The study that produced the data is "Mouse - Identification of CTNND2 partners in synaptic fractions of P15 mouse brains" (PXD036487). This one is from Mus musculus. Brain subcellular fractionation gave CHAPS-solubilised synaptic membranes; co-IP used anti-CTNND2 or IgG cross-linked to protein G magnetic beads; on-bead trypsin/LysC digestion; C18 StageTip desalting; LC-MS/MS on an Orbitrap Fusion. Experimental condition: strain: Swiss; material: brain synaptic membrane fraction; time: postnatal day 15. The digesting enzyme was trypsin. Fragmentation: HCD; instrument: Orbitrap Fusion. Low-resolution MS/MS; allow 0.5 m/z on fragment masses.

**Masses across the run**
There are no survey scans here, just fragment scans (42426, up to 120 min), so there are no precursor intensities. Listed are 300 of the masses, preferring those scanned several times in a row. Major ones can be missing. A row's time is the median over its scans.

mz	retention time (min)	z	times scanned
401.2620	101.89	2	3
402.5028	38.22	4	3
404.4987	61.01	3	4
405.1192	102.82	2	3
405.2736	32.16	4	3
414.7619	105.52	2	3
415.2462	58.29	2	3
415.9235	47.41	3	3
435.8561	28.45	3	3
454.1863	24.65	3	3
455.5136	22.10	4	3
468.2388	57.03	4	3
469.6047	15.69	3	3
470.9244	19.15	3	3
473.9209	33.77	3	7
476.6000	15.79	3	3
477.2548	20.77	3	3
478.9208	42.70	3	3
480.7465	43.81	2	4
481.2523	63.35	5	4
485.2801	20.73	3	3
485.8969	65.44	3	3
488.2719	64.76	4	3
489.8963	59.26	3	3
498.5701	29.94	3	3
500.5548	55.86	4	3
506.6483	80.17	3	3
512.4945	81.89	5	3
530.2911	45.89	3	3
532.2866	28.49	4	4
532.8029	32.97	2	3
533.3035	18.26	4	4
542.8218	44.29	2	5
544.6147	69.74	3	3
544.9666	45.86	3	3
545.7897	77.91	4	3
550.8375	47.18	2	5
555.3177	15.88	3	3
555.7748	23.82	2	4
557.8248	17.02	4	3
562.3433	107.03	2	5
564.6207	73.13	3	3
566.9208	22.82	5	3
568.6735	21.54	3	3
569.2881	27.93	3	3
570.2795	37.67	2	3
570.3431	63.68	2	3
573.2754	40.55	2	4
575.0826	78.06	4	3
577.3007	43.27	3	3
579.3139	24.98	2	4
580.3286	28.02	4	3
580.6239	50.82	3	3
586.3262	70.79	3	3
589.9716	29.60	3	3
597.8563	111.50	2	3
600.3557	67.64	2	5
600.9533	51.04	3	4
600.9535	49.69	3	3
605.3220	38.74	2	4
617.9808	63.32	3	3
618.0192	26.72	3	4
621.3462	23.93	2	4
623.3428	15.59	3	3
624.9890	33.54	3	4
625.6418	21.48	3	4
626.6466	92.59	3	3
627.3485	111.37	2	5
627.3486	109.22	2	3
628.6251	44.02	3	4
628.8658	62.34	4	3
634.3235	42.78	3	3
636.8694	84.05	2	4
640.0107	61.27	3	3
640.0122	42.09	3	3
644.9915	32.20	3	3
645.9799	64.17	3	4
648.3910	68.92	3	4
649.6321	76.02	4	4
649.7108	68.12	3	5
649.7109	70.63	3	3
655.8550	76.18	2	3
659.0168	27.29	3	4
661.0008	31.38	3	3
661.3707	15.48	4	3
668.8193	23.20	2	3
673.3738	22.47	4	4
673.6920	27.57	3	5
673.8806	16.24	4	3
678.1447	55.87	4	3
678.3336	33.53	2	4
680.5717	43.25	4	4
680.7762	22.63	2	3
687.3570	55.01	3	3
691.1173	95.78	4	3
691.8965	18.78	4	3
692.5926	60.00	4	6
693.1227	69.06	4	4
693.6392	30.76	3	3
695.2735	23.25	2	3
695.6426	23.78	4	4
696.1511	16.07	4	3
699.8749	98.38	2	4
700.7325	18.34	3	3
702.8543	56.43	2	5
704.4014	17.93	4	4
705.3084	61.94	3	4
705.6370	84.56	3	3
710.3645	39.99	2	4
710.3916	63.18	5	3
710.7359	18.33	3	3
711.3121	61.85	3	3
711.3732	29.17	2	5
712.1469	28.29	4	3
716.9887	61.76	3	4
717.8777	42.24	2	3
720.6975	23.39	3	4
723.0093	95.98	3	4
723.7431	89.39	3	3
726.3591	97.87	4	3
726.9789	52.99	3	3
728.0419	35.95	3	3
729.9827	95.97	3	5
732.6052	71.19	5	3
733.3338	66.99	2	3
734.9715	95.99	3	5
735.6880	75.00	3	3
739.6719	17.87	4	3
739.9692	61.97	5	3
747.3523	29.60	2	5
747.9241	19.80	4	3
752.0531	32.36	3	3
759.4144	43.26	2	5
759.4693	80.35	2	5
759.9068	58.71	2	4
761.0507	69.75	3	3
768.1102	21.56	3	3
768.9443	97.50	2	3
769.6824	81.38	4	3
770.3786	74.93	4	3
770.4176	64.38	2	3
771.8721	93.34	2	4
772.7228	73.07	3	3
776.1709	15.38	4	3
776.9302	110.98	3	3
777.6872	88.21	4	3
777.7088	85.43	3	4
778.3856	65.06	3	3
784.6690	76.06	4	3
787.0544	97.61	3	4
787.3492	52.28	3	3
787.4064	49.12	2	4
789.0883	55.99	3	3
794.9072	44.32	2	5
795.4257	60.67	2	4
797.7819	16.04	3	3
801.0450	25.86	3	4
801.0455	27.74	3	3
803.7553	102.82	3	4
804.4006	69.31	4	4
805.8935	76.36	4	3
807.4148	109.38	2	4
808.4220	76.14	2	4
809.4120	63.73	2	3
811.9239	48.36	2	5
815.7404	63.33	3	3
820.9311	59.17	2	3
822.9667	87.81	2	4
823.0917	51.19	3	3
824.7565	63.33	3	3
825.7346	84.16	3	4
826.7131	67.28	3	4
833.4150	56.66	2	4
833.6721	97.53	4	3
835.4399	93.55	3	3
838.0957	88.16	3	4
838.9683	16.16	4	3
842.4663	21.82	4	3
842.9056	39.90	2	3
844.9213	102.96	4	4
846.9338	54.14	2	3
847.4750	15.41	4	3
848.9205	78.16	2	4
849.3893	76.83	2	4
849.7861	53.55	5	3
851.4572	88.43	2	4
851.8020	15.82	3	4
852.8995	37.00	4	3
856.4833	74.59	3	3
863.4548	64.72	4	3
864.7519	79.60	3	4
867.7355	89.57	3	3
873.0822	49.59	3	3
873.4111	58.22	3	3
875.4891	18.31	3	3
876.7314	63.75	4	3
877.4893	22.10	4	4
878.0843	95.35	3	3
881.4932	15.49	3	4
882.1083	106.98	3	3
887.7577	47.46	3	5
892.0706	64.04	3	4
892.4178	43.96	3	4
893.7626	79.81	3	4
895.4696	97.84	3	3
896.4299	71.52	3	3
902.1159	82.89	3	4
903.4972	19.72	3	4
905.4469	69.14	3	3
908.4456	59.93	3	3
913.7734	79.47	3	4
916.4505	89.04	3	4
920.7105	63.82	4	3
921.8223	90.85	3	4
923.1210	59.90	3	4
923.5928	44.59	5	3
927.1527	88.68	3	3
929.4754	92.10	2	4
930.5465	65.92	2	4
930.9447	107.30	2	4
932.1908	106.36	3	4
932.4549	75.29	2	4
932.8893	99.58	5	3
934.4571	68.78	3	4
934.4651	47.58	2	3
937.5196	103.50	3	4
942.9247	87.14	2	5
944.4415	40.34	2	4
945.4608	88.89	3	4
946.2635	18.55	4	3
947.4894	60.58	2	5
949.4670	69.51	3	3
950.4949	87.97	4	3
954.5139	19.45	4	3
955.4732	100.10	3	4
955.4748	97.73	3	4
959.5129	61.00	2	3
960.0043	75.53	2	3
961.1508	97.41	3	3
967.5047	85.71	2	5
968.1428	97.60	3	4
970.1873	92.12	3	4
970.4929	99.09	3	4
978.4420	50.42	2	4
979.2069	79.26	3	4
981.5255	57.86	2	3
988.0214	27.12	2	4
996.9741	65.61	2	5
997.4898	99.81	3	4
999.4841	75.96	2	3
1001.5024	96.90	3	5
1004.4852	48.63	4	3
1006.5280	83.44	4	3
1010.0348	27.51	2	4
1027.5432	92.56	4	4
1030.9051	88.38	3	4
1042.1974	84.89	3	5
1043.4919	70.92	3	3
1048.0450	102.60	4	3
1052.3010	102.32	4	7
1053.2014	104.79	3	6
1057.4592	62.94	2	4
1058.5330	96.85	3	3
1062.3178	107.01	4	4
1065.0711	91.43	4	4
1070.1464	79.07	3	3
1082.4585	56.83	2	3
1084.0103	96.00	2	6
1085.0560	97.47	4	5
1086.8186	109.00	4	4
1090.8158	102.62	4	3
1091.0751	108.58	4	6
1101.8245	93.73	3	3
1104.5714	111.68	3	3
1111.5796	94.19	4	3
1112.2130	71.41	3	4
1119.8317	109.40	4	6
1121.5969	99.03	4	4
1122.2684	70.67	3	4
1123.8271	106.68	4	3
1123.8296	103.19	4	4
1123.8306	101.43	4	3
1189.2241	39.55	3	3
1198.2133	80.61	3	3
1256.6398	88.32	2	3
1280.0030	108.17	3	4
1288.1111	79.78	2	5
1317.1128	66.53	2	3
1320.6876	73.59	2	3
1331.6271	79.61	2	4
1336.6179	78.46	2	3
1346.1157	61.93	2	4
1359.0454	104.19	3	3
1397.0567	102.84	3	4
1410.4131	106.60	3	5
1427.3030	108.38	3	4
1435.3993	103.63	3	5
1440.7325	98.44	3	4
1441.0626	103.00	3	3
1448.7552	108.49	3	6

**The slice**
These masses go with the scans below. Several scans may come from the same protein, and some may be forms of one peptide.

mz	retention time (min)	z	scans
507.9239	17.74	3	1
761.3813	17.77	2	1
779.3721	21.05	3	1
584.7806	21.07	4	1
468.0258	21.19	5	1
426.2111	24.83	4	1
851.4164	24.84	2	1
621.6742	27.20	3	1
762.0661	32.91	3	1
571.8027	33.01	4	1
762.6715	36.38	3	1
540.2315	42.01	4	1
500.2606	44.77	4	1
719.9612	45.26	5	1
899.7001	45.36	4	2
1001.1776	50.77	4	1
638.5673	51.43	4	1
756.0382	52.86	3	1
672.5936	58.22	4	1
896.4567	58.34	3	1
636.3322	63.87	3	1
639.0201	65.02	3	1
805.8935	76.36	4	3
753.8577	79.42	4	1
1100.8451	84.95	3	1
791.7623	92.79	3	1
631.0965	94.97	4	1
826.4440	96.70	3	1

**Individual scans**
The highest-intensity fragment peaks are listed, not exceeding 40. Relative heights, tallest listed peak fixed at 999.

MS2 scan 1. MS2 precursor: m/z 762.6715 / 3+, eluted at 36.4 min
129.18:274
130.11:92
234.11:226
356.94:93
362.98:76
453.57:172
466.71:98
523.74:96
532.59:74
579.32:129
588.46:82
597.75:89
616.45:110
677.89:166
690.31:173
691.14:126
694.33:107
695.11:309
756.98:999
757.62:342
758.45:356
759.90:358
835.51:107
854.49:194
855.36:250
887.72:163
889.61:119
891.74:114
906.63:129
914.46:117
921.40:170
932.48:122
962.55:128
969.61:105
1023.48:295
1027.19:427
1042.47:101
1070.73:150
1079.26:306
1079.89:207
Fragment matches:
234.11	y(2)+ +SK
362.98	y(3)+ +E
579.32	y(5)+ +SE
932.48	y(8)+ +SEH
466.71	y(8)++
1079.26	y(18)++
906.63	b(7)+
677.89	b(11)++
854.49	b(14)++ +SEH
962.55	b(16)++ +SE
1027.19	b(17)++ +E
129.18	y(1)-H2O+
914.46	y(8)-H2O+
616.45	a(5)+
1070.73	b(18)++ or y(18)-H2O++
756.98	parent-H2O+++
Suggested sequence: KLMDRFDFGEDSEHSEESK - secure, 99%
Source protein: SR-related and CTD-associated factor 8 (Scaf8, Q6DID3)

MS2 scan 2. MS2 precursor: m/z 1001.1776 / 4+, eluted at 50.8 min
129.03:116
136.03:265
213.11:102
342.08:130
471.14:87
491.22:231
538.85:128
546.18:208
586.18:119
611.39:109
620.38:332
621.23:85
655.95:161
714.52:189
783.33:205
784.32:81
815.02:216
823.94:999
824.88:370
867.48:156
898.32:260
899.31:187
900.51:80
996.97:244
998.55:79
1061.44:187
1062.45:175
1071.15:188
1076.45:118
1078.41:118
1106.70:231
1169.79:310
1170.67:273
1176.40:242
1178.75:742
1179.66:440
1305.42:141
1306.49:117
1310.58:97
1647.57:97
Fragment matches:
491.22	y(4)+
783.33	y(6)+ +YE
898.32	y(7)+ +D
1061.44	y(8)+ +Y
1176.40	y(9)+ +D
1305.42	y(10)+ +E
823.94	y(13)++ +PDE
867.48	y(14)++ +S
546.18	b(6)+
1076.45	b(11)+
538.85	b(11)++
1310.58	b(13)+ +YA
655.95	b(13)++
1071.15	b(20)++
714.52	b(20)+++
1106.70	b(21)++ +A
1178.75	b(23)++ +GS
129.03	y(1)-H2O+
611.39	b(12)-H2O++
620.38	y(5)+ or b(12)++
996.97	parent-H2O++++
136.03	Imm-Y
784.32	y(6)+ 13C
899.31	y(7)+ 13C
1306.49	y(10)+ 13C
Suggested sequence: DSGGKTPGDFNYAYQKPENAAGSPDEEDYDYESQEK - probable, 90%
Source protein: Microtubule-associated protein 1B (Map1b, P14873)

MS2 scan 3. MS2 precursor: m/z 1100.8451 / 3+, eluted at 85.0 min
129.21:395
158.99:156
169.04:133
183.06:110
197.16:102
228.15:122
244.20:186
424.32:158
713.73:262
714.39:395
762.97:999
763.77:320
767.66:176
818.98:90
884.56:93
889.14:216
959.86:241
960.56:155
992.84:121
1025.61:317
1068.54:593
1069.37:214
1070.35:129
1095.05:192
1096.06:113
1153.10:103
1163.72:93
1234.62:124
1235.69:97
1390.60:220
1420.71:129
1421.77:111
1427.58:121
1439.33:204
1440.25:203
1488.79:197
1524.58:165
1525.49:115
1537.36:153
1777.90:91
Fragment matches:
244.20	y(2)+ +PK
1427.58	y(12)+
714.39	y(12)++
1524.58	y(13)+ +P
762.97	y(13)++
1390.60	y(24)++
1439.33	y(25)++ +P
959.86	y(25)+++
1488.79	y(26)++ +V
1537.36	y(27)++ +P
228.15	b(2)+ +KV
424.32	b(4)+ +PV
1163.72	b(11)+
1234.62	b(12)+ +A
1420.71	b(13)+ +W
767.66	b(14)++ +I
889.14	b(16)++ +NE
129.21	y(1)-H2O+
713.73	y(13)-H3PO4++ or y(18)+++
884.56	y(15)++ or y(23)+++
992.84	y(26)+++ or y(27)-H3PO4+++
1068.54	parent-H3PO4+++
1095.05	parent-H2O+++
158.99	Imm-W
1235.69	b(12)+ 13C
1421.77	b(13)+ 13C
1525.49	y(13)+ 13C
Suggested sequence: KVPVPEGLDLDAWINEPPSDSES[Phospho]EDEKPK - uncertain, 45% or KVPVPEGLDLDAWINEPPSDS[Phospho]ESEDEKPK - outside chance, 30% or KVPVPEGLDLDAWINEPPS[Phospho]DSESEDEKPK - outside chance, 5% or anything else - outside chance, 20%
The site of the modification is ambiguous.
Source protein: AP-3 complex subunit delta-1 (Ap3d1, O54774), if the peptide is right

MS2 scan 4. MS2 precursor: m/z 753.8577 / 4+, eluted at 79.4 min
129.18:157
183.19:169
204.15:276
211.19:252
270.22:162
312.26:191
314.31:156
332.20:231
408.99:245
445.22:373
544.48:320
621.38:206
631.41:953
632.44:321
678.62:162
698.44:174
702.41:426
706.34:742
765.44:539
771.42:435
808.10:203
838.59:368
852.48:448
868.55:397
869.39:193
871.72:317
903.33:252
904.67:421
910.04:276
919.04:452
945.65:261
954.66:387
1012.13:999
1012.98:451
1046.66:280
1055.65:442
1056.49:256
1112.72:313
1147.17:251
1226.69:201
Fragment matches:
204.15	y(2)+ +GK
332.20	y(3)+ +Q
445.22	y(4)+ +L
544.48	y(5)+ +V
631.41	y(6)+ +S
702.41	y(7)+ +A
868.55	b(15)++
919.04	b(16)++ +T
954.66	b(17)++ +A
1012.13	b(18)++ +D
1055.65	b(19)++ +S
1112.72	b(20)++ +N
129.18	y(1)-H2O+
270.22	b(3)-H2O+
910.04	b(16)-H2O++
945.65	b(17)-H2O++
1046.66	b(19)-H2O++
1147.17	b(21)-H2O++
771.42	y(8)-H2O+ or b(21)+++
632.44	y(6)+ 13C
Suggested sequence: SSLEATHDMVTRFMETADSNSASVLQGK - probable, 90%
Source protein: Microtubule-actin cross-linking factor 1, isoforms 1/2/3/4 (Macf1, Q9QXZ0)

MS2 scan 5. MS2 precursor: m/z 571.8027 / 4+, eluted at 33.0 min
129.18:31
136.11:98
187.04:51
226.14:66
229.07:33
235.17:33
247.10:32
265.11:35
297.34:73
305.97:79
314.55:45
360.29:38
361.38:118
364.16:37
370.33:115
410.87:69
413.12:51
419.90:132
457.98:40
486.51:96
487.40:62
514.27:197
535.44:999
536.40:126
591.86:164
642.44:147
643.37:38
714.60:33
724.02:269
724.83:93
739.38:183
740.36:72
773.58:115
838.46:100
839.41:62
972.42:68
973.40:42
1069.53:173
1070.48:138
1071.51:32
Fragment matches:
247.10	y(4)++
972.42	y(8)+
1069.53	y(9)+ +P
535.44	y(9)++
591.86	y(10)++ +I
642.44	y(11)++ +T
724.02	y(12)++ +Y
773.58	y(13)++ +V
413.12	b(4)+
514.27	b(5)+ +T
739.38	b(7)+ +PQ
370.33	b(7)++
838.46	b(8)+ +V
419.90	b(8)++
129.18	y(1)-H2O+
361.38	b(7)-H2O++
136.11	Imm-Y
740.36	b(7)+ 13C
839.41	b(8)+ 13C
973.40	y(8)+ 13C
1070.48	y(9)+ 13C
Suggested sequence: GRAQTPQVYTIPPPREQMSK - secure, 99%
Source protein: Ig gamma-3 chain C region (P03987)

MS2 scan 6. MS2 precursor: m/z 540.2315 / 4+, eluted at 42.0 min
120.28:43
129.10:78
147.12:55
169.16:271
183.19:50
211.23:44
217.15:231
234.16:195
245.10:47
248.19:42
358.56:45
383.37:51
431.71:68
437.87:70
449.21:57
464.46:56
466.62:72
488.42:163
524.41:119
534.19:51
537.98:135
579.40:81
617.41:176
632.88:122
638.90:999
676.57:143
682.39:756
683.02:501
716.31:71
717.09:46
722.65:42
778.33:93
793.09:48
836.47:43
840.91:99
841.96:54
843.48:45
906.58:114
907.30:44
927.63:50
Compared with scan 1, the neutral mass is about 128.10 Da lighter. The peaks in common include that scan's y(2)+, y(5)+ and y(8)++. Shifted by that mass: scan 1's b(7)+ to 778.33 (b(6)+ here).
Fragment matches:
147.12	y(1)+ +K
234.16	y(2)+ +S
579.40	y(5)+ +SEE
716.31	y(6)+ +H
466.62	y(8)++ +SE
524.41	y(9)++ +D
617.41	y(11)++ +GE
638.90	y(16)+++
682.39	y(17)+++ +M
245.10	b(2)+ +LM
778.33	b(6)+
129.10	y(1)-H2O+
217.15	a(2)+ or y(2)-NH3+
632.88	y(16)-H2O+++ or y(16)-NH3+++
676.57	y(17)-H2O+++ or y(17)-NH3+++
Suggested sequence: LMDRFDFGEDSEHSEESK - secure, 99%
Source protein: SR-related and CTD-associated factor 8 (Scaf8, Q6DID3)

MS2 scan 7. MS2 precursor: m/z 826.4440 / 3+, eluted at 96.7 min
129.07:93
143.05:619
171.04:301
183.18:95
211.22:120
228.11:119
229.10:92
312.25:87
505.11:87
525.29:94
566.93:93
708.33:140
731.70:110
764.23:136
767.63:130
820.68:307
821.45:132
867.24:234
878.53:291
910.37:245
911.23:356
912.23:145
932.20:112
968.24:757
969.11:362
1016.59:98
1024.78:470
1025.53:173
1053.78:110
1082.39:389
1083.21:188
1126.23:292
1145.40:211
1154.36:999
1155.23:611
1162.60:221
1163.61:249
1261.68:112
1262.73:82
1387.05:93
Fragment matches:
708.33	y(7)+
821.45	y(8)+ +I
878.53	y(9)+ +G
1162.60	y(12)+ +GNL
1261.68	y(13)+ +V
731.70	y(15)++ +SL
867.24	y(18)++ +SLA
910.37	y(19)++ +S
968.24	y(20)++ +D
1024.78	y(21)++ +L
1082.39	y(22)++ +D
1154.36	y(24)++ +GS
171.04	b(2)+ +GL
228.11	b(3)+ +G
1016.59	b(11)+
129.07	y(1)-H2O+
525.29	b(6)-H2O+
143.05	a(2)+
820.68	parent-H2O+++
1262.73	y(13)+ 13C
Suggested sequence: GLGSDLDSSLASLVGNLGISGTTSKK - secure, 99%
Source protein: Clathrin coat assembly protein AP180 (Snap91, Q61548)

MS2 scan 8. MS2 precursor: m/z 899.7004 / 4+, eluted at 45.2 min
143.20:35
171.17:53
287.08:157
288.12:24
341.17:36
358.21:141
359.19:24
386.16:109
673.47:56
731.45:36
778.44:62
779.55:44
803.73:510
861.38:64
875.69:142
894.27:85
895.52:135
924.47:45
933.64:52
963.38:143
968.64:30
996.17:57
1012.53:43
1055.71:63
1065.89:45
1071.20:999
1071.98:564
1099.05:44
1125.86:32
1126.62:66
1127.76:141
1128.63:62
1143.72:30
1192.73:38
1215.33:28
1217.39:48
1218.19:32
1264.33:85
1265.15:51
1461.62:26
Fragment matches:
341.17	y(5)++
673.47	y(11)++
875.69	y(15)++
996.17	y(26)+++
1071.20	y(28)+++ +PQ
287.08	b(3)+ +GDN
386.16	b(4)+ +V
1215.33	b(23)-H2O++
358.21	a(4)+
895.52	parent-H2O++++
Suggested sequence: GDNVPQVNGENTERHAQPPPLPVQKDPELYEK - probable, 90%
Source protein: SR-related and CTD-associated factor 8 (Scaf8, Q6DID3)

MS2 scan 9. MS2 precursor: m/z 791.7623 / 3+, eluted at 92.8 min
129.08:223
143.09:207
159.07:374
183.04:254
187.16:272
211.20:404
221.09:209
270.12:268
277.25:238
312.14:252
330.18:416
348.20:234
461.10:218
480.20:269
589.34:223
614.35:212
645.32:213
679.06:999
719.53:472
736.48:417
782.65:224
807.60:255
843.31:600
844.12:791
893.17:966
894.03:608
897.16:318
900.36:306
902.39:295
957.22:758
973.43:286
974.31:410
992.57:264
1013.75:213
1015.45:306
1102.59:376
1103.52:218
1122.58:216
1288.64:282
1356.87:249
Fragment matches:
1356.87	y(12)+
679.06	y(12)++
736.48	y(13)++ +D
843.31	y(15)++ +TL
893.17	y(16)++ +V
957.22	y(17)++ +Q
1013.75	y(18)++ +L
348.20	b(3)+ +MSE
461.10	b(4)+ +L
589.34	b(5)+ +Q
902.39	b(8)+ +VTL
992.57	b(18)++
129.08	y(1)-H2O+
330.18	b(3)-H2O+
Suggested sequence: MSELQVTLDPVQLESSLLRSK - probable, 90%
Source protein: Microtubule-actin cross-linking factor 1, isoforms 1/2/3/4 (Macf1, Q9QXZ0)

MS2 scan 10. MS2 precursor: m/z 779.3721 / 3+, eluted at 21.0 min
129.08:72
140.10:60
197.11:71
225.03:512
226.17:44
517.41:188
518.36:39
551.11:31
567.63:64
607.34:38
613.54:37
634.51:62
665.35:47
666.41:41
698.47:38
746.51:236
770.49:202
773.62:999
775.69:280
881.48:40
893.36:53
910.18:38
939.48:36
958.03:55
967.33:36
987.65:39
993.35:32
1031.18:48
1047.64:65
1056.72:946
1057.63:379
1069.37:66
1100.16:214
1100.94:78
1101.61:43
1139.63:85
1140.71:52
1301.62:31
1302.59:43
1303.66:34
Fragment matches:
517.41	y(4)+
939.48	y(8)+
1139.63	y(10)+ +AE
634.51	y(11)++ +K
1056.72	y(19)++
1100.16	y(20)++ +S
225.03	b(2)+ +HS
1069.37	b(10)+
1031.18	b(19)++
129.08	y(1)-H2O+
1047.64	y(19)-H2O++
197.11	a(2)+
773.62	parent-H2O+++
518.36	y(4)+ 13C
1140.71	y(10)+ 13C
Suggested sequence: HSPTEDDESAKAEADVHLKEK - secure, 99%
Source protein: Microtubule-associated protein 1B (Map1b, P14873)

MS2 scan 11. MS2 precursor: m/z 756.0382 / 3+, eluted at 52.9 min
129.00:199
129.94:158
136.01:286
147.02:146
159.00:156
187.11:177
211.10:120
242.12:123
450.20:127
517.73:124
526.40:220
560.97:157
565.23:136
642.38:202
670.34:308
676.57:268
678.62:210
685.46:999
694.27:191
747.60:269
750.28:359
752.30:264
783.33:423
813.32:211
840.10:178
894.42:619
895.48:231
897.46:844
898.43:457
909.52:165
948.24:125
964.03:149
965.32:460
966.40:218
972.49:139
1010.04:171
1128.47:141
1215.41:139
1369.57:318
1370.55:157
Fragment matches:
147.02	y(1)+ +K
450.20	y(4)+ +TSD
565.23	y(5)+ +D
694.27	y(6)+ +E
894.42	y(8)+ +SL
965.32	y(9)+ +A
1128.47	y(10)+ +Y
1215.41	y(11)+ +S
1369.57	y(13)+ +PG
685.46	y(13)++
670.34	b(8)+
783.33	b(9)+ +L
897.46	b(10)+ +N
526.40	b(12)++ +PG
129.00	y(1)-H2O+
560.97	b(13)-H2O++
517.73	b(12)-NH3++ or b(12)-H2O++
642.38	a(8)+ or b(14)-H2O++
750.28	parent-H2O+++
136.01	Imm-Y
895.48	y(8)+ 13C
966.40	y(9)+ 13C
1370.55	y(13)+ 13C
Suggested sequence: SGRLGAGALNPGSYASLEDTSDK - secure, 99%
Source protein: CLIP-associating protein 2 (Clasp2, Q8BRT1)

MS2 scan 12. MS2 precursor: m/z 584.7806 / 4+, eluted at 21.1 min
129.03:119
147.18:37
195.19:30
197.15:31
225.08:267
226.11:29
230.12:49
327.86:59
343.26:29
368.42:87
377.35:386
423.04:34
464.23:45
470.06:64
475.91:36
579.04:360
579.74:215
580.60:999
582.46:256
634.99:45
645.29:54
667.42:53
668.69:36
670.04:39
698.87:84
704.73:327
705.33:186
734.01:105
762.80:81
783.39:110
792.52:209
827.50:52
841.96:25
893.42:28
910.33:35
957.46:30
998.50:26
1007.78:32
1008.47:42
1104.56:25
Fragment matches:
147.18	y(1)+ +K
327.86	y(5)++
377.35	y(6)++ +V
670.04	y(12)++
957.46	y(17)++
704.73	y(19)+++ +PT
734.01	y(20)+++ +S
225.08	b(2)+ +HS
423.04	b(4)+ +PT
667.42	b(6)+ +ED
998.50	b(9)+ +DES
792.52	b(15)++
841.96	b(16)++ +V
910.33	b(17)++ +H
129.03	y(1)-H2O+
783.39	b(15)-H2O++
197.15	a(2)+
698.87	y(19)-H2O+++ or b(13)++
580.60	parent-H2O++++
Suggested sequence: HSPTEDDESAKAEADVHLKEK - secure, 99%
Source protein: Microtubule-associated protein 1B (Map1b, P14873)

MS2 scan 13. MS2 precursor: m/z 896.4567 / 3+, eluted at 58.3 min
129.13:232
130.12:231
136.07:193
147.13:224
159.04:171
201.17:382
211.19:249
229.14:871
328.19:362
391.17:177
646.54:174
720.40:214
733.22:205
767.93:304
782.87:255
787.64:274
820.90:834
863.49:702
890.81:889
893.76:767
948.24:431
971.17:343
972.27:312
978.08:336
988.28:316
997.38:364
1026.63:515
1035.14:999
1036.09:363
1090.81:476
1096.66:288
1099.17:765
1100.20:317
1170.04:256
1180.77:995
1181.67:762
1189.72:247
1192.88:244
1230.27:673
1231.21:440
Fragment matches:
147.13	y(1)+ +K
391.17	y(3)+ +ML
720.40	y(12)++
971.17	y(16)++
1035.14	y(17)++ +Q
1099.17	y(18)++ +Q
733.22	y(18)+++
1180.77	y(19)++ +Y
787.64	y(19)+++
1230.27	y(20)++ +V
863.49	y(21)+++ +E
229.14	b(2)+ +VE
328.19	b(3)+ +V
988.28	b(8)+
129.13	y(1)-H2O+
211.19	b(2)-H2O+
201.17	a(2)+
890.81	parent-H2O+++
136.07	Imm-Y
Suggested sequence: VEVYQQQIEMEKLNHQGELMLK - probable, 90%
Source protein: Microtubule-actin cross-linking factor 1, isoforms 1/2/3/4 (Macf1, Q9QXZ0)

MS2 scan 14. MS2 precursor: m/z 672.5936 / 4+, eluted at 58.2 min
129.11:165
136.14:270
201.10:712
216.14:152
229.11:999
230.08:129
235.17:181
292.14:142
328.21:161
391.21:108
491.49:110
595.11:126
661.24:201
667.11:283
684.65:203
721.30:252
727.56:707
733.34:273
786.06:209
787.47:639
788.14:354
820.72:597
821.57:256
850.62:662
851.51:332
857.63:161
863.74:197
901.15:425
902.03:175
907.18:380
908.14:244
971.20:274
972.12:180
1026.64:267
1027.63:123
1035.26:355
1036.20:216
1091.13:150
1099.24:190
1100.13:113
Same neutral mass as scan 13, at another charge and at about the same time. Shared peaks include scan 13's b(3)+, y(3)+, y(16)++, y(17)++, y(18)++, y(18)+++, y(19)+++ and y(21)+++.
Fragment matches:
391.21	y(3)+ +MLK
786.06	y(13)++
850.62	y(14)++ +E
907.18	y(15)++ +I
971.20	y(16)++ +Q
1035.26	y(17)++ +Q
1099.24	y(18)++ +Q
733.34	y(18)+++
787.47	y(19)+++ +Y
820.72	y(20)+++ +V
863.74	y(21)+++ +E
229.11	b(2)+ +VE
328.21	b(3)+ +V
491.49	b(4)+ +Y
129.11	y(1)-H2O+
201.10	a(2)+
136.14	Imm-Y
Suggested sequence: VEVYQQQIEMEKLNHQGELMLK - secure, 99%
Source protein: Microtubule-actin cross-linking factor 1, isoforms 1/2/3/4 (Macf1, Q9QXZ0)

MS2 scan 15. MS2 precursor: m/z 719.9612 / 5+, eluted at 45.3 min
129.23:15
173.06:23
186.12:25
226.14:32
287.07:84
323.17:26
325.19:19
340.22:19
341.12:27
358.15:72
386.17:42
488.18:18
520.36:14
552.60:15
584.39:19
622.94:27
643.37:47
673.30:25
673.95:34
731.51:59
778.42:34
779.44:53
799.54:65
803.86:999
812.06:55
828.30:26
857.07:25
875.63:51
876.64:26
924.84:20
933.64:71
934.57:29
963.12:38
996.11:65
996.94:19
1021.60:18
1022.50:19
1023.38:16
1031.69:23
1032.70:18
The same neutral mass as scan 8, at another charge and at about the same time. Recurring here: scan 8's b(3)+, b(4)+ and y(11)++.
Fragment matches:
778.42	y(6)+
673.30	y(11)++
173.06	b(2)+ +GD
287.07	b(3)+ +N
386.17	b(4)+ +V
358.15	a(4)+
Suggested sequence: GDNVPQVNGENTERHAQPPPLPVQKDPELYEK - probable, 90%
Source protein: SR-related and CTD-associated factor 8 (Scaf8, Q6DID3)

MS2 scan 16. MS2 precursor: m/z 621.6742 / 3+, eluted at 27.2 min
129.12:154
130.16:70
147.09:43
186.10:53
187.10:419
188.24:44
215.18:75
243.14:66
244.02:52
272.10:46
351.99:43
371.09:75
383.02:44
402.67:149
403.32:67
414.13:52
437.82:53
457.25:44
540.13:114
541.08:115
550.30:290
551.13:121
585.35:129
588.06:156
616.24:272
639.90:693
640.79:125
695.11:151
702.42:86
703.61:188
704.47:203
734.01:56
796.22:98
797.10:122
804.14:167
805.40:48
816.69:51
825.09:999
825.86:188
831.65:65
Fragment matches:
703.61	y(6)+
402.67	y(7)++ +T
639.90	y(11)++
796.22	y(14)++ +GKQ
825.09	y(15)++ +G
588.06	y(16)+++ +L
272.10	b(3)+ +TLG
457.25	b(5)+ +GK
585.35	b(6)+ +Q
695.11	y(12)-H2O++
187.10	a(2)+
Suggested sequence: TLGGKQPVYDTTIRTGR - probable, 90%
Source protein: Microtubule-actin cross-linking factor 1, isoforms 1/2/3/4 (Macf1, Q9QXZ0)

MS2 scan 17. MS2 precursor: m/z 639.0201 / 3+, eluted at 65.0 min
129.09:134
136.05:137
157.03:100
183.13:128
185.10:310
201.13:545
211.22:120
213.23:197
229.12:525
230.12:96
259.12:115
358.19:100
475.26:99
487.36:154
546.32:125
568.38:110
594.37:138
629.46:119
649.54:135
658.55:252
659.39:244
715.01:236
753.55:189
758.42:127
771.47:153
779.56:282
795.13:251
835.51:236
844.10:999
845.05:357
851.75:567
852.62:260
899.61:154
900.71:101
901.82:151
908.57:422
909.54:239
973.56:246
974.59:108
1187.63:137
Fragment matches:
475.26	y(4)+
546.32	y(5)+ +A
659.39	y(6)+ +L
758.42	y(7)+ +V
973.56	y(9)+ +SQ
487.36	y(9)++
1187.63	y(11)+ +TL
594.37	y(11)++
658.55	y(12)++ +Q
715.01	y(13)++ +I
779.56	y(14)++ +E
844.10	y(15)++ +E
908.57	y(16)++ +E
229.12	b(2)+ +VE
358.19	b(3)+ +E
129.09	y(1)-H2O+
259.12	y(2)-NH3+
649.54	y(12)-H2O++
899.61	y(16)-H2O++
201.13	a(2)+
974.59	y(9)+ 13C
Suggested sequence: VEEEIQTLSQVLAAKEK - secure, 99%
Source protein: Tumor protein D52 (Tpd52, Q62393)

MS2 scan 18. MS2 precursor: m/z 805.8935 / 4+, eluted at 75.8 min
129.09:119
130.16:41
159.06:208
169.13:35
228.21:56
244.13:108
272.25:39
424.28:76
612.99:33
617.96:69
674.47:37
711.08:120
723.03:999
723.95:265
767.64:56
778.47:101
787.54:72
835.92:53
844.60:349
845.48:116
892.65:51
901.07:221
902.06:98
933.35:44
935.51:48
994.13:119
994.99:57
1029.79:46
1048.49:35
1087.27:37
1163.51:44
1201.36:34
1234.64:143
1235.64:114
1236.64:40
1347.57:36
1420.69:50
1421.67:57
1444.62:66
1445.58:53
Fragment matches:
244.13	y(2)+ +PK
1347.57	y(12)+
674.47	y(12)++
1444.62	y(13)+ +P
723.03	y(13)++
787.54	y(14)++ +E
844.60	y(15)++ +N
994.13	y(17)++ +WI
1201.36	y(21)++
933.35	y(25)+++
228.21	b(2)+ +KV
424.28	b(4)+ +PV
935.51	b(9)+
1234.64	b(12)+ +LDA
617.96	b(12)++
1420.69	b(13)+ +W
711.08	b(13)++
767.64	b(14)++ +I
129.09	y(1)-H2O+
778.47	y(14)-H2O++
901.07	y(16)++ or y(24)+++
159.06	Imm-W
1235.64	b(12)+ 13C
1445.58	y(13)+ 13C
Suggested sequence: KVPVPEGLDLDAWINEPPSDSESEDEKPK - secure, 99%
Source protein: AP-3 complex subunit delta-1 (Ap3d1, O54774)

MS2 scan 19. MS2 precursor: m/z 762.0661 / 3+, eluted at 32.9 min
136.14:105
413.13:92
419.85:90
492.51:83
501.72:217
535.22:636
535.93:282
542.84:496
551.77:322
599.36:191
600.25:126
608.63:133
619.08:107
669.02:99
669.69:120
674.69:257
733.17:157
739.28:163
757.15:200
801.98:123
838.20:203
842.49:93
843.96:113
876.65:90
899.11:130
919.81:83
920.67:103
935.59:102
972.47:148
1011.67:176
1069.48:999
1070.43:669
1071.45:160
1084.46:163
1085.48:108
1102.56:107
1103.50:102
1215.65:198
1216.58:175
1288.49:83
The same neutral mass as scan 5, at another charge and at about the same time. The peaks in common include scan 5's b(4)+, b(7)+, b(8)++, y(8)+, y(9)+ and y(9)++.
Fragment matches:
972.47	y(8)+
1069.48	y(9)+ +P
535.22	y(9)++
413.13	b(4)+
739.28	b(7)+ +TPQ
419.85	b(8)++ +V
501.72	b(9)++ +Y
1102.56	b(10)+ +T
551.77	b(10)++
1215.65	b(11)+ +I
608.63	b(11)++
1084.46	b(10)-H2O+
542.84	b(10)-H2O++
599.36	b(11)-H2O++
136.14	Imm-Y
1070.43	y(9)+ 13C
1085.48	b(10)-H2O+ 13C
1216.58	b(11)+ 13C
Suggested sequence: GRAQTPQVYTIPPPREQMSK - probable, 90%
Source protein: Ig gamma-3 chain C region (P03987)

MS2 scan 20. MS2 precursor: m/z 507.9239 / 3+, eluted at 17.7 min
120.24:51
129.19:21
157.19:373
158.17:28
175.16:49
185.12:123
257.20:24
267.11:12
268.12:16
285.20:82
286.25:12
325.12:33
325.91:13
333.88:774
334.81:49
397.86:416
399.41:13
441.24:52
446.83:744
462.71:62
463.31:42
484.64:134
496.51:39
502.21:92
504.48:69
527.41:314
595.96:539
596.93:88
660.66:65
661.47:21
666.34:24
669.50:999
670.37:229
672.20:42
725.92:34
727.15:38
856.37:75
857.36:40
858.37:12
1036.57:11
Fragment matches:
175.16	y(1)+ +R
285.20	y(4)++ +RHT
666.34	y(5)+ +P
333.88	y(5)++
462.71	y(7)++ +EE
527.41	y(8)++ +E
595.96	y(9)++ +H
669.50	y(10)++ +F
446.83	y(10)+++
725.92	y(11)++ +I
484.64	y(11)+++
185.12	b(2)+ +AI
727.15	b(6)+
856.37	b(7)+ +E
157.19	a(2)+ or y(1)-H2O+
397.86	y(9)+++ or y(6)++
502.21	parent-H2O+++
120.24	Imm-F
857.36	b(7)+ 13C
Suggested sequence: AIFHEEEPRHTR - secure, 99%
Source protein: AP-3 complex subunit delta-1 (Ap3d1, O54774)

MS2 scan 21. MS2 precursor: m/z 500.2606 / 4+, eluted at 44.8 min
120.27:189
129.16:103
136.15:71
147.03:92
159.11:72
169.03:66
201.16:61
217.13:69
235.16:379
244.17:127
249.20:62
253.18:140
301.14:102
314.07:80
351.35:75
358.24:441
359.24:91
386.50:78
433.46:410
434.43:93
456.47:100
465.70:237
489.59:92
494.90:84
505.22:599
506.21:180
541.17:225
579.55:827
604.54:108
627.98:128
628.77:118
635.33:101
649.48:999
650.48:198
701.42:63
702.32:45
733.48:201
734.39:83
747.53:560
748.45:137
Fragment matches:
147.03	y(1)+ +K
244.17	y(2)+ +P
301.14	y(3)+ +G
358.24	y(4)+ +G
505.22	y(5)+ +F
253.18	y(5)++
701.42	y(7)+ +PV
351.35	y(7)++
541.17	y(14)+++
579.55	y(15)+++ +D
649.48	b(10)++
433.46	b(10)+++
747.53	b(12)++ +PV
129.16	y(1)-H2O+
235.16	a(2)+
359.24	y(4)+ 13C
506.21	y(5)+ 13C
Suggested sequence: DFDEREHRVLPVFGGPK - secure, 99%
Source protein: SR-related and CTD-associated factor 8 (Scaf8, Q6DID3)

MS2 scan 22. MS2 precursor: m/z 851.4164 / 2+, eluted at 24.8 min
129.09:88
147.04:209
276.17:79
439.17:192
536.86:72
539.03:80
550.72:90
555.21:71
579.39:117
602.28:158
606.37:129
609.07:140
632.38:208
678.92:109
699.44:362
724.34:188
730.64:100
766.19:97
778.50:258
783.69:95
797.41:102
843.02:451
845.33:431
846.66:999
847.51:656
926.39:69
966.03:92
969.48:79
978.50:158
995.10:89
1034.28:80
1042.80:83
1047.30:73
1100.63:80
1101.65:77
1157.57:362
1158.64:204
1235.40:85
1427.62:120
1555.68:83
Fragment matches:
147.04	y(1)+ +K
276.17	y(2)+ +E
439.17	y(3)+ +Y
602.28	y(4)+ +Y
978.50	y(8)+
724.34	b(6)+
1100.63	b(10)+
550.72	b(10)++
632.38	b(11)++ +Y
1555.68	b(13)+ +YE
778.50	b(13)++
129.09	y(1)-H2O+
Suggested sequence: TIRTHDVGGYYYEK - probable, 90%
Source protein: Microtubule-associated protein 1B (Map1b, P14873)

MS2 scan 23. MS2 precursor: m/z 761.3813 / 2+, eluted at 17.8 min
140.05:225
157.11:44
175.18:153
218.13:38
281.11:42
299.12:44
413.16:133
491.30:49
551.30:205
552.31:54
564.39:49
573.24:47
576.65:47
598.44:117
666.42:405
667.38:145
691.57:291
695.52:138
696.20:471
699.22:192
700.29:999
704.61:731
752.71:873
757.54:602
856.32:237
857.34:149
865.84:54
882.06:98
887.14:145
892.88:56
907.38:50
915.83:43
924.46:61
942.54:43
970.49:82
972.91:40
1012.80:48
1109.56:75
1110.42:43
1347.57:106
Same neutral mass as scan 20, in a different charge state and at about the same time. Shared peaks include that scan's b(7)+, y(1)+ and y(5)+.
Fragment matches:
175.18	y(1)+ +R
413.16	y(3)+ +HT
666.42	y(5)+ +PR
924.46	y(7)+ +EE
598.44	b(5)+
856.32	b(7)+ +EE
1109.56	b(9)+ +PR
1347.57	b(11)+ +HT
551.30	y(4)-H2O+
907.38	y(7)-NH3+
699.22	a(6)+
752.71	parent-H2O++
667.38	y(5)+ 13C
857.34	b(7)+ 13C
1110.42	b(9)+ 13C
Suggested sequence: AIFHEEEPRHTR - probable, 90%
Source protein: AP-3 complex subunit delta-1 (Ap3d1, O54774)

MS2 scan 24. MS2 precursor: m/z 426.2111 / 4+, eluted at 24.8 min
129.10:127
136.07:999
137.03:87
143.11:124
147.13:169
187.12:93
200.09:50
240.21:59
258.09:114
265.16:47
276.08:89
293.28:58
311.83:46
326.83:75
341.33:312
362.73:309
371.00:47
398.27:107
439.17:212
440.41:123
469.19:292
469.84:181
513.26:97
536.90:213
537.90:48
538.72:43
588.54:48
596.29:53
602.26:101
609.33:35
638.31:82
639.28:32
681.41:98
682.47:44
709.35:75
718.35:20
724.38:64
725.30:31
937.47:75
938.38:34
The same neutral mass as scan 22, in a different charge state and at about the same time. Recurring here: scan 22's b(6)+, y(1)+, y(2)+, y(3)+ and y(4)+.
Fragment matches:
147.13	y(1)+ +K
276.08	y(2)+ +E
439.17	y(3)+ +Y
602.26	y(4)+ +Y
609.33	b(5)+
724.38	b(6)+ +D
362.73	b(6)++
937.47	b(9)+ +VGG
469.19	b(9)++
129.10	y(1)-H2O+
258.09	y(2)-H2O+
187.12	a(2)+
136.07	Imm-Y
725.30	b(6)+ 13C
938.38	b(9)+ 13C
Suggested sequence: TIRTHDVGGYYYEK - secure, 99%
Source protein: Microtubule-associated protein 1B (Map1b, P14873)

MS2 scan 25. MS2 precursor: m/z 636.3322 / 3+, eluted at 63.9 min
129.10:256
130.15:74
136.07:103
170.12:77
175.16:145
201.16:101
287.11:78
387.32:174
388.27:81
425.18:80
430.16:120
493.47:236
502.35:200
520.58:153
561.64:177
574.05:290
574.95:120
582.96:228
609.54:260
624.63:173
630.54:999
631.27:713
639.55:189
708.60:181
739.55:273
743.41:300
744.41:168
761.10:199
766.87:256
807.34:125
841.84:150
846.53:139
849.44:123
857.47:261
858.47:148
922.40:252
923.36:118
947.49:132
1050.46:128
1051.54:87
Fragment matches:
175.16	y(1)+ +R
387.32	y(3)+ +LV
502.35	y(4)+ +D
743.41	y(6)+ +LQ
857.47	y(7)+ +N
493.47	y(8)++ +K
624.63	y(10)++ +FD
807.34	b(7)+
922.40	b(8)+ +D
1050.46	b(9)+ +K
582.96	b(10)++ +N
639.55	b(11)++ +L
761.10	b(13)++ +QD
574.05	b(10)-H2O++
744.41	y(6)+ 13C
858.47	y(7)+ 13C
923.36	b(8)+ 13C
1051.54	b(9)+ 13C
Suggested sequence: GSIDRMFDKNLQDLVR - secure, 99%
Source protein: AP-3 complex subunit delta-1 (Ap3d1, O54774)

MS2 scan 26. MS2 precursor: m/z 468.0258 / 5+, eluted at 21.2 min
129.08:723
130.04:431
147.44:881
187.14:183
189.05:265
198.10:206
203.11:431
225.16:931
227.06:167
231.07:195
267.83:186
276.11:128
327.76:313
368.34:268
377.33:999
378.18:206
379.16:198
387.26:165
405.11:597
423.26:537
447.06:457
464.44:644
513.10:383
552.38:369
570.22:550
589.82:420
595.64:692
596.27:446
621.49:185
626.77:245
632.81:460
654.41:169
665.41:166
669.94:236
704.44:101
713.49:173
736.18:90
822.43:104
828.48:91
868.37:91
The same neutral mass as scan 12, in a different charge state and at about the same time. The peaks in common include that scan's b(2)+, b(4)+, y(1)+, y(5)++, y(6)++ and y(12)++.
Fragment matches:
147.44	y(1)+ +K
276.11	y(2)+ +E
654.41	y(5)+ +HLK
327.76	y(5)++
377.33	y(6)++ +V
868.37	y(7)+ +D
570.22	y(10)++ +AEA
669.94	y(12)++ +AK
447.06	y(12)+++
713.49	y(13)++ +S
225.16	b(2)+ +HS
423.26	b(4)+ +PT
552.38	b(5)+ +E
387.26	y(3)-NH3+
464.44	parent-H2O^5
Suggested sequence: HSPTEDDESAKAEADVHLKEK - secure, 99%
Source protein: Microtubule-associated protein 1B (Map1b, P14873)

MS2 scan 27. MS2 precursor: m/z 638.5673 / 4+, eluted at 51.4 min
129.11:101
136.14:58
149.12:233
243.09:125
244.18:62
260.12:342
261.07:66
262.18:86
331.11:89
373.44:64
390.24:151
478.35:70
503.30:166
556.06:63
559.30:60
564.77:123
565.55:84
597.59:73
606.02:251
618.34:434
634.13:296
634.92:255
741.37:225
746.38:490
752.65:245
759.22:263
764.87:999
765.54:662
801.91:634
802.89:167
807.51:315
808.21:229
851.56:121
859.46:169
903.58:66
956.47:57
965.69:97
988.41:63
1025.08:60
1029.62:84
Fragment matches:
262.18	y(2)+ +SR
390.24	y(3)+ +Q
503.30	y(4)+ +I
618.34	y(5)+ +D
746.38	y(6)+ +Q
859.46	y(7)+ +L
988.41	y(8)+ +E
851.56	y(14)++
606.02	y(15)+++ +I
965.69	y(16)++ +D
1029.62	y(17)++ +Q
741.37	y(18)+++ +Y
764.87	y(19)+++ +A
807.51	y(20)+++ +Q
260.12	b(2)+ +MQ
331.11	b(3)+ +A
903.58	b(15)++
1025.08	b(17)++ +QD
956.47	y(16)-H2O++
243.09	b(2)-NH3+
634.13	parent-H2O++++
136.14	Imm-Y
Suggested sequence: MQAYQDIKAKEEQELQDIQSR - secure, 99%
Source protein: Neuronal membrane glycoprotein M6-b (Gpm6b, P35803)

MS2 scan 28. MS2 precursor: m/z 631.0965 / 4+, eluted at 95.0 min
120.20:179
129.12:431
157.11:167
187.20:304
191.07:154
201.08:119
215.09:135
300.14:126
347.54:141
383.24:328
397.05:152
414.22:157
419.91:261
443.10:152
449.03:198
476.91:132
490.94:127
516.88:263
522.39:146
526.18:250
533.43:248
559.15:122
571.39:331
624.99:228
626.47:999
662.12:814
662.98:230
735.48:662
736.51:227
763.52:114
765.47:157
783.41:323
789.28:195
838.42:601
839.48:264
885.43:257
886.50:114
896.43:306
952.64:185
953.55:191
Fragment matches:
571.39	y(5)+
838.42	y(8)+ +PVA
419.91	y(8)++
952.64	y(9)+ +N
476.91	y(9)++
533.43	y(10)++ +L
626.47	y(12)++ +GE
662.12	y(13)++ +A
735.48	y(14)++ +F
490.94	y(14)+++
789.28	y(23)+++
157.11	b(2)+ +GV
763.52	b(8)-H2O+
129.12	a(2)+ or y(1)-H2O+
120.20	Imm-F
839.48	y(8)+ 13C
Suggested sequence: GVPVAEEVSALFAGELNPVAPKAQK - probable, 90%
Source protein: AP-3 complex subunit delta-1 (Ap3d1, O54774)

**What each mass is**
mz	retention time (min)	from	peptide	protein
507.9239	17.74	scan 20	AIFHEEEPRHTR	Ap3d1
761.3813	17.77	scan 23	AIFHEEEPRHTR	Ap3d1
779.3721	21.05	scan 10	HSPTEDDESAKAEADVHLKEK	Map1b
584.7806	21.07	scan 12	HSPTEDDESAKAEADVHLKEK	Map1b
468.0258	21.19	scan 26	HSPTEDDESAKAEADVHLKEK	Map1b
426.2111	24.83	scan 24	TIRTHDVGGYYYEK	Map1b
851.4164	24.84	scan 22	TIRTHDVGGYYYEK	Map1b
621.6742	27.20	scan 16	TLGGKQPVYDTTIRTGR	Macf1
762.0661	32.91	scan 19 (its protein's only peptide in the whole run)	GRAQTPQVYTIPPPREQMSK	Ig gamma-3 chain C region (P03987) (rests on one peptide)
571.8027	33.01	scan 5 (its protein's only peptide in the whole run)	GRAQTPQVYTIPPPREQMSK	Ig gamma-3 chain C region (P03987) (rests on one peptide)
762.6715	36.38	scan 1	KLMDRFDFGEDSEHSEESK	Scaf8
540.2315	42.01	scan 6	LMDRFDFGEDSEHSEESK	Scaf8
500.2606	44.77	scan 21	DFDEREHRVLPVFGGPK	Scaf8
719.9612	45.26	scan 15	GDNVPQVNGENTERHAQPPPLPVQKDPELYEK	Scaf8
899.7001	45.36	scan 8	GDNVPQVNGENTERHAQPPPLPVQKDPELYEK	Scaf8
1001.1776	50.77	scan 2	DSGGKTPGDFNYAYQKPENAAGSPDEEDYDYESQEK	Map1b
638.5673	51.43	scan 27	MQAYQDIKAKEEQELQDIQSR	Gpm6b
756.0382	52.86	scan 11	SGRLGAGALNPGSYASLEDTSDK	Clasp2
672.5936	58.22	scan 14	VEVYQQQIEMEKLNHQGELMLK	Macf1
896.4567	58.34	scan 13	VEVYQQQIEMEKLNHQGELMLK	Macf1
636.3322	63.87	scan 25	GSIDRMFDKNLQDLVR	Ap3d1
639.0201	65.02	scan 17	VEEEIQTLSQVLAAKEK	Tpd52
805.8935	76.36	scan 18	KVPVPEGLDLDAWINEPPSDSESEDEKPK	Ap3d1
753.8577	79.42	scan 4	SSLEATHDMVTRFMETADSNSASVLQGK	Macf1
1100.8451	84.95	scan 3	KVPVPEGLDLDAWINEPPSDSES[Phospho]EDEKPK (only a guess)	Ap3d1, if the peptide is right
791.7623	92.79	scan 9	MSELQVTLDPVQLESSLLRSK	Macf1
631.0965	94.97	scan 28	GVPVAEEVSALFAGELNPVAPKAQK	Ap3d1
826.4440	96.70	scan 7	GLGSDLDSSLASLVGNLGISGTTSKK	Snap91

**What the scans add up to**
- Scans 1, 6, 8, 15 and 21: 4 peptides of SR-related and CTD-associated factor 8 (Scaf8, Q6DID3). These scans cover residues 262-280, 1095-1111 and 1205-1236 of its 1268 residues.
- Scans 2, 10, 12, 22, 24 and 26: 3 peptides of Microtubule-associated protein 1B (Map1b, P14873). These scans cover residues 966-986 and 1855-1904 of its 2464 residues.
- Scans 4, 9, 13, 14 and 16: 4 peptides of Microtubule-actin cross-linking factor 1, isoforms 1/2/3/4 (Macf1, Q9QXZ0). These scans cover residues 4129-4156, 4890-4910, 6117-6138 and 6556-6572 of its 7354 residues.
- Scans 18, 20, 23, 25 and 28: 4 peptides of AP-3 complex subunit delta-1 (Ap3d1, O54774). These scans cover residues 8-23 and 589-654 of its 1199 residues. Scan 3 may belong here too.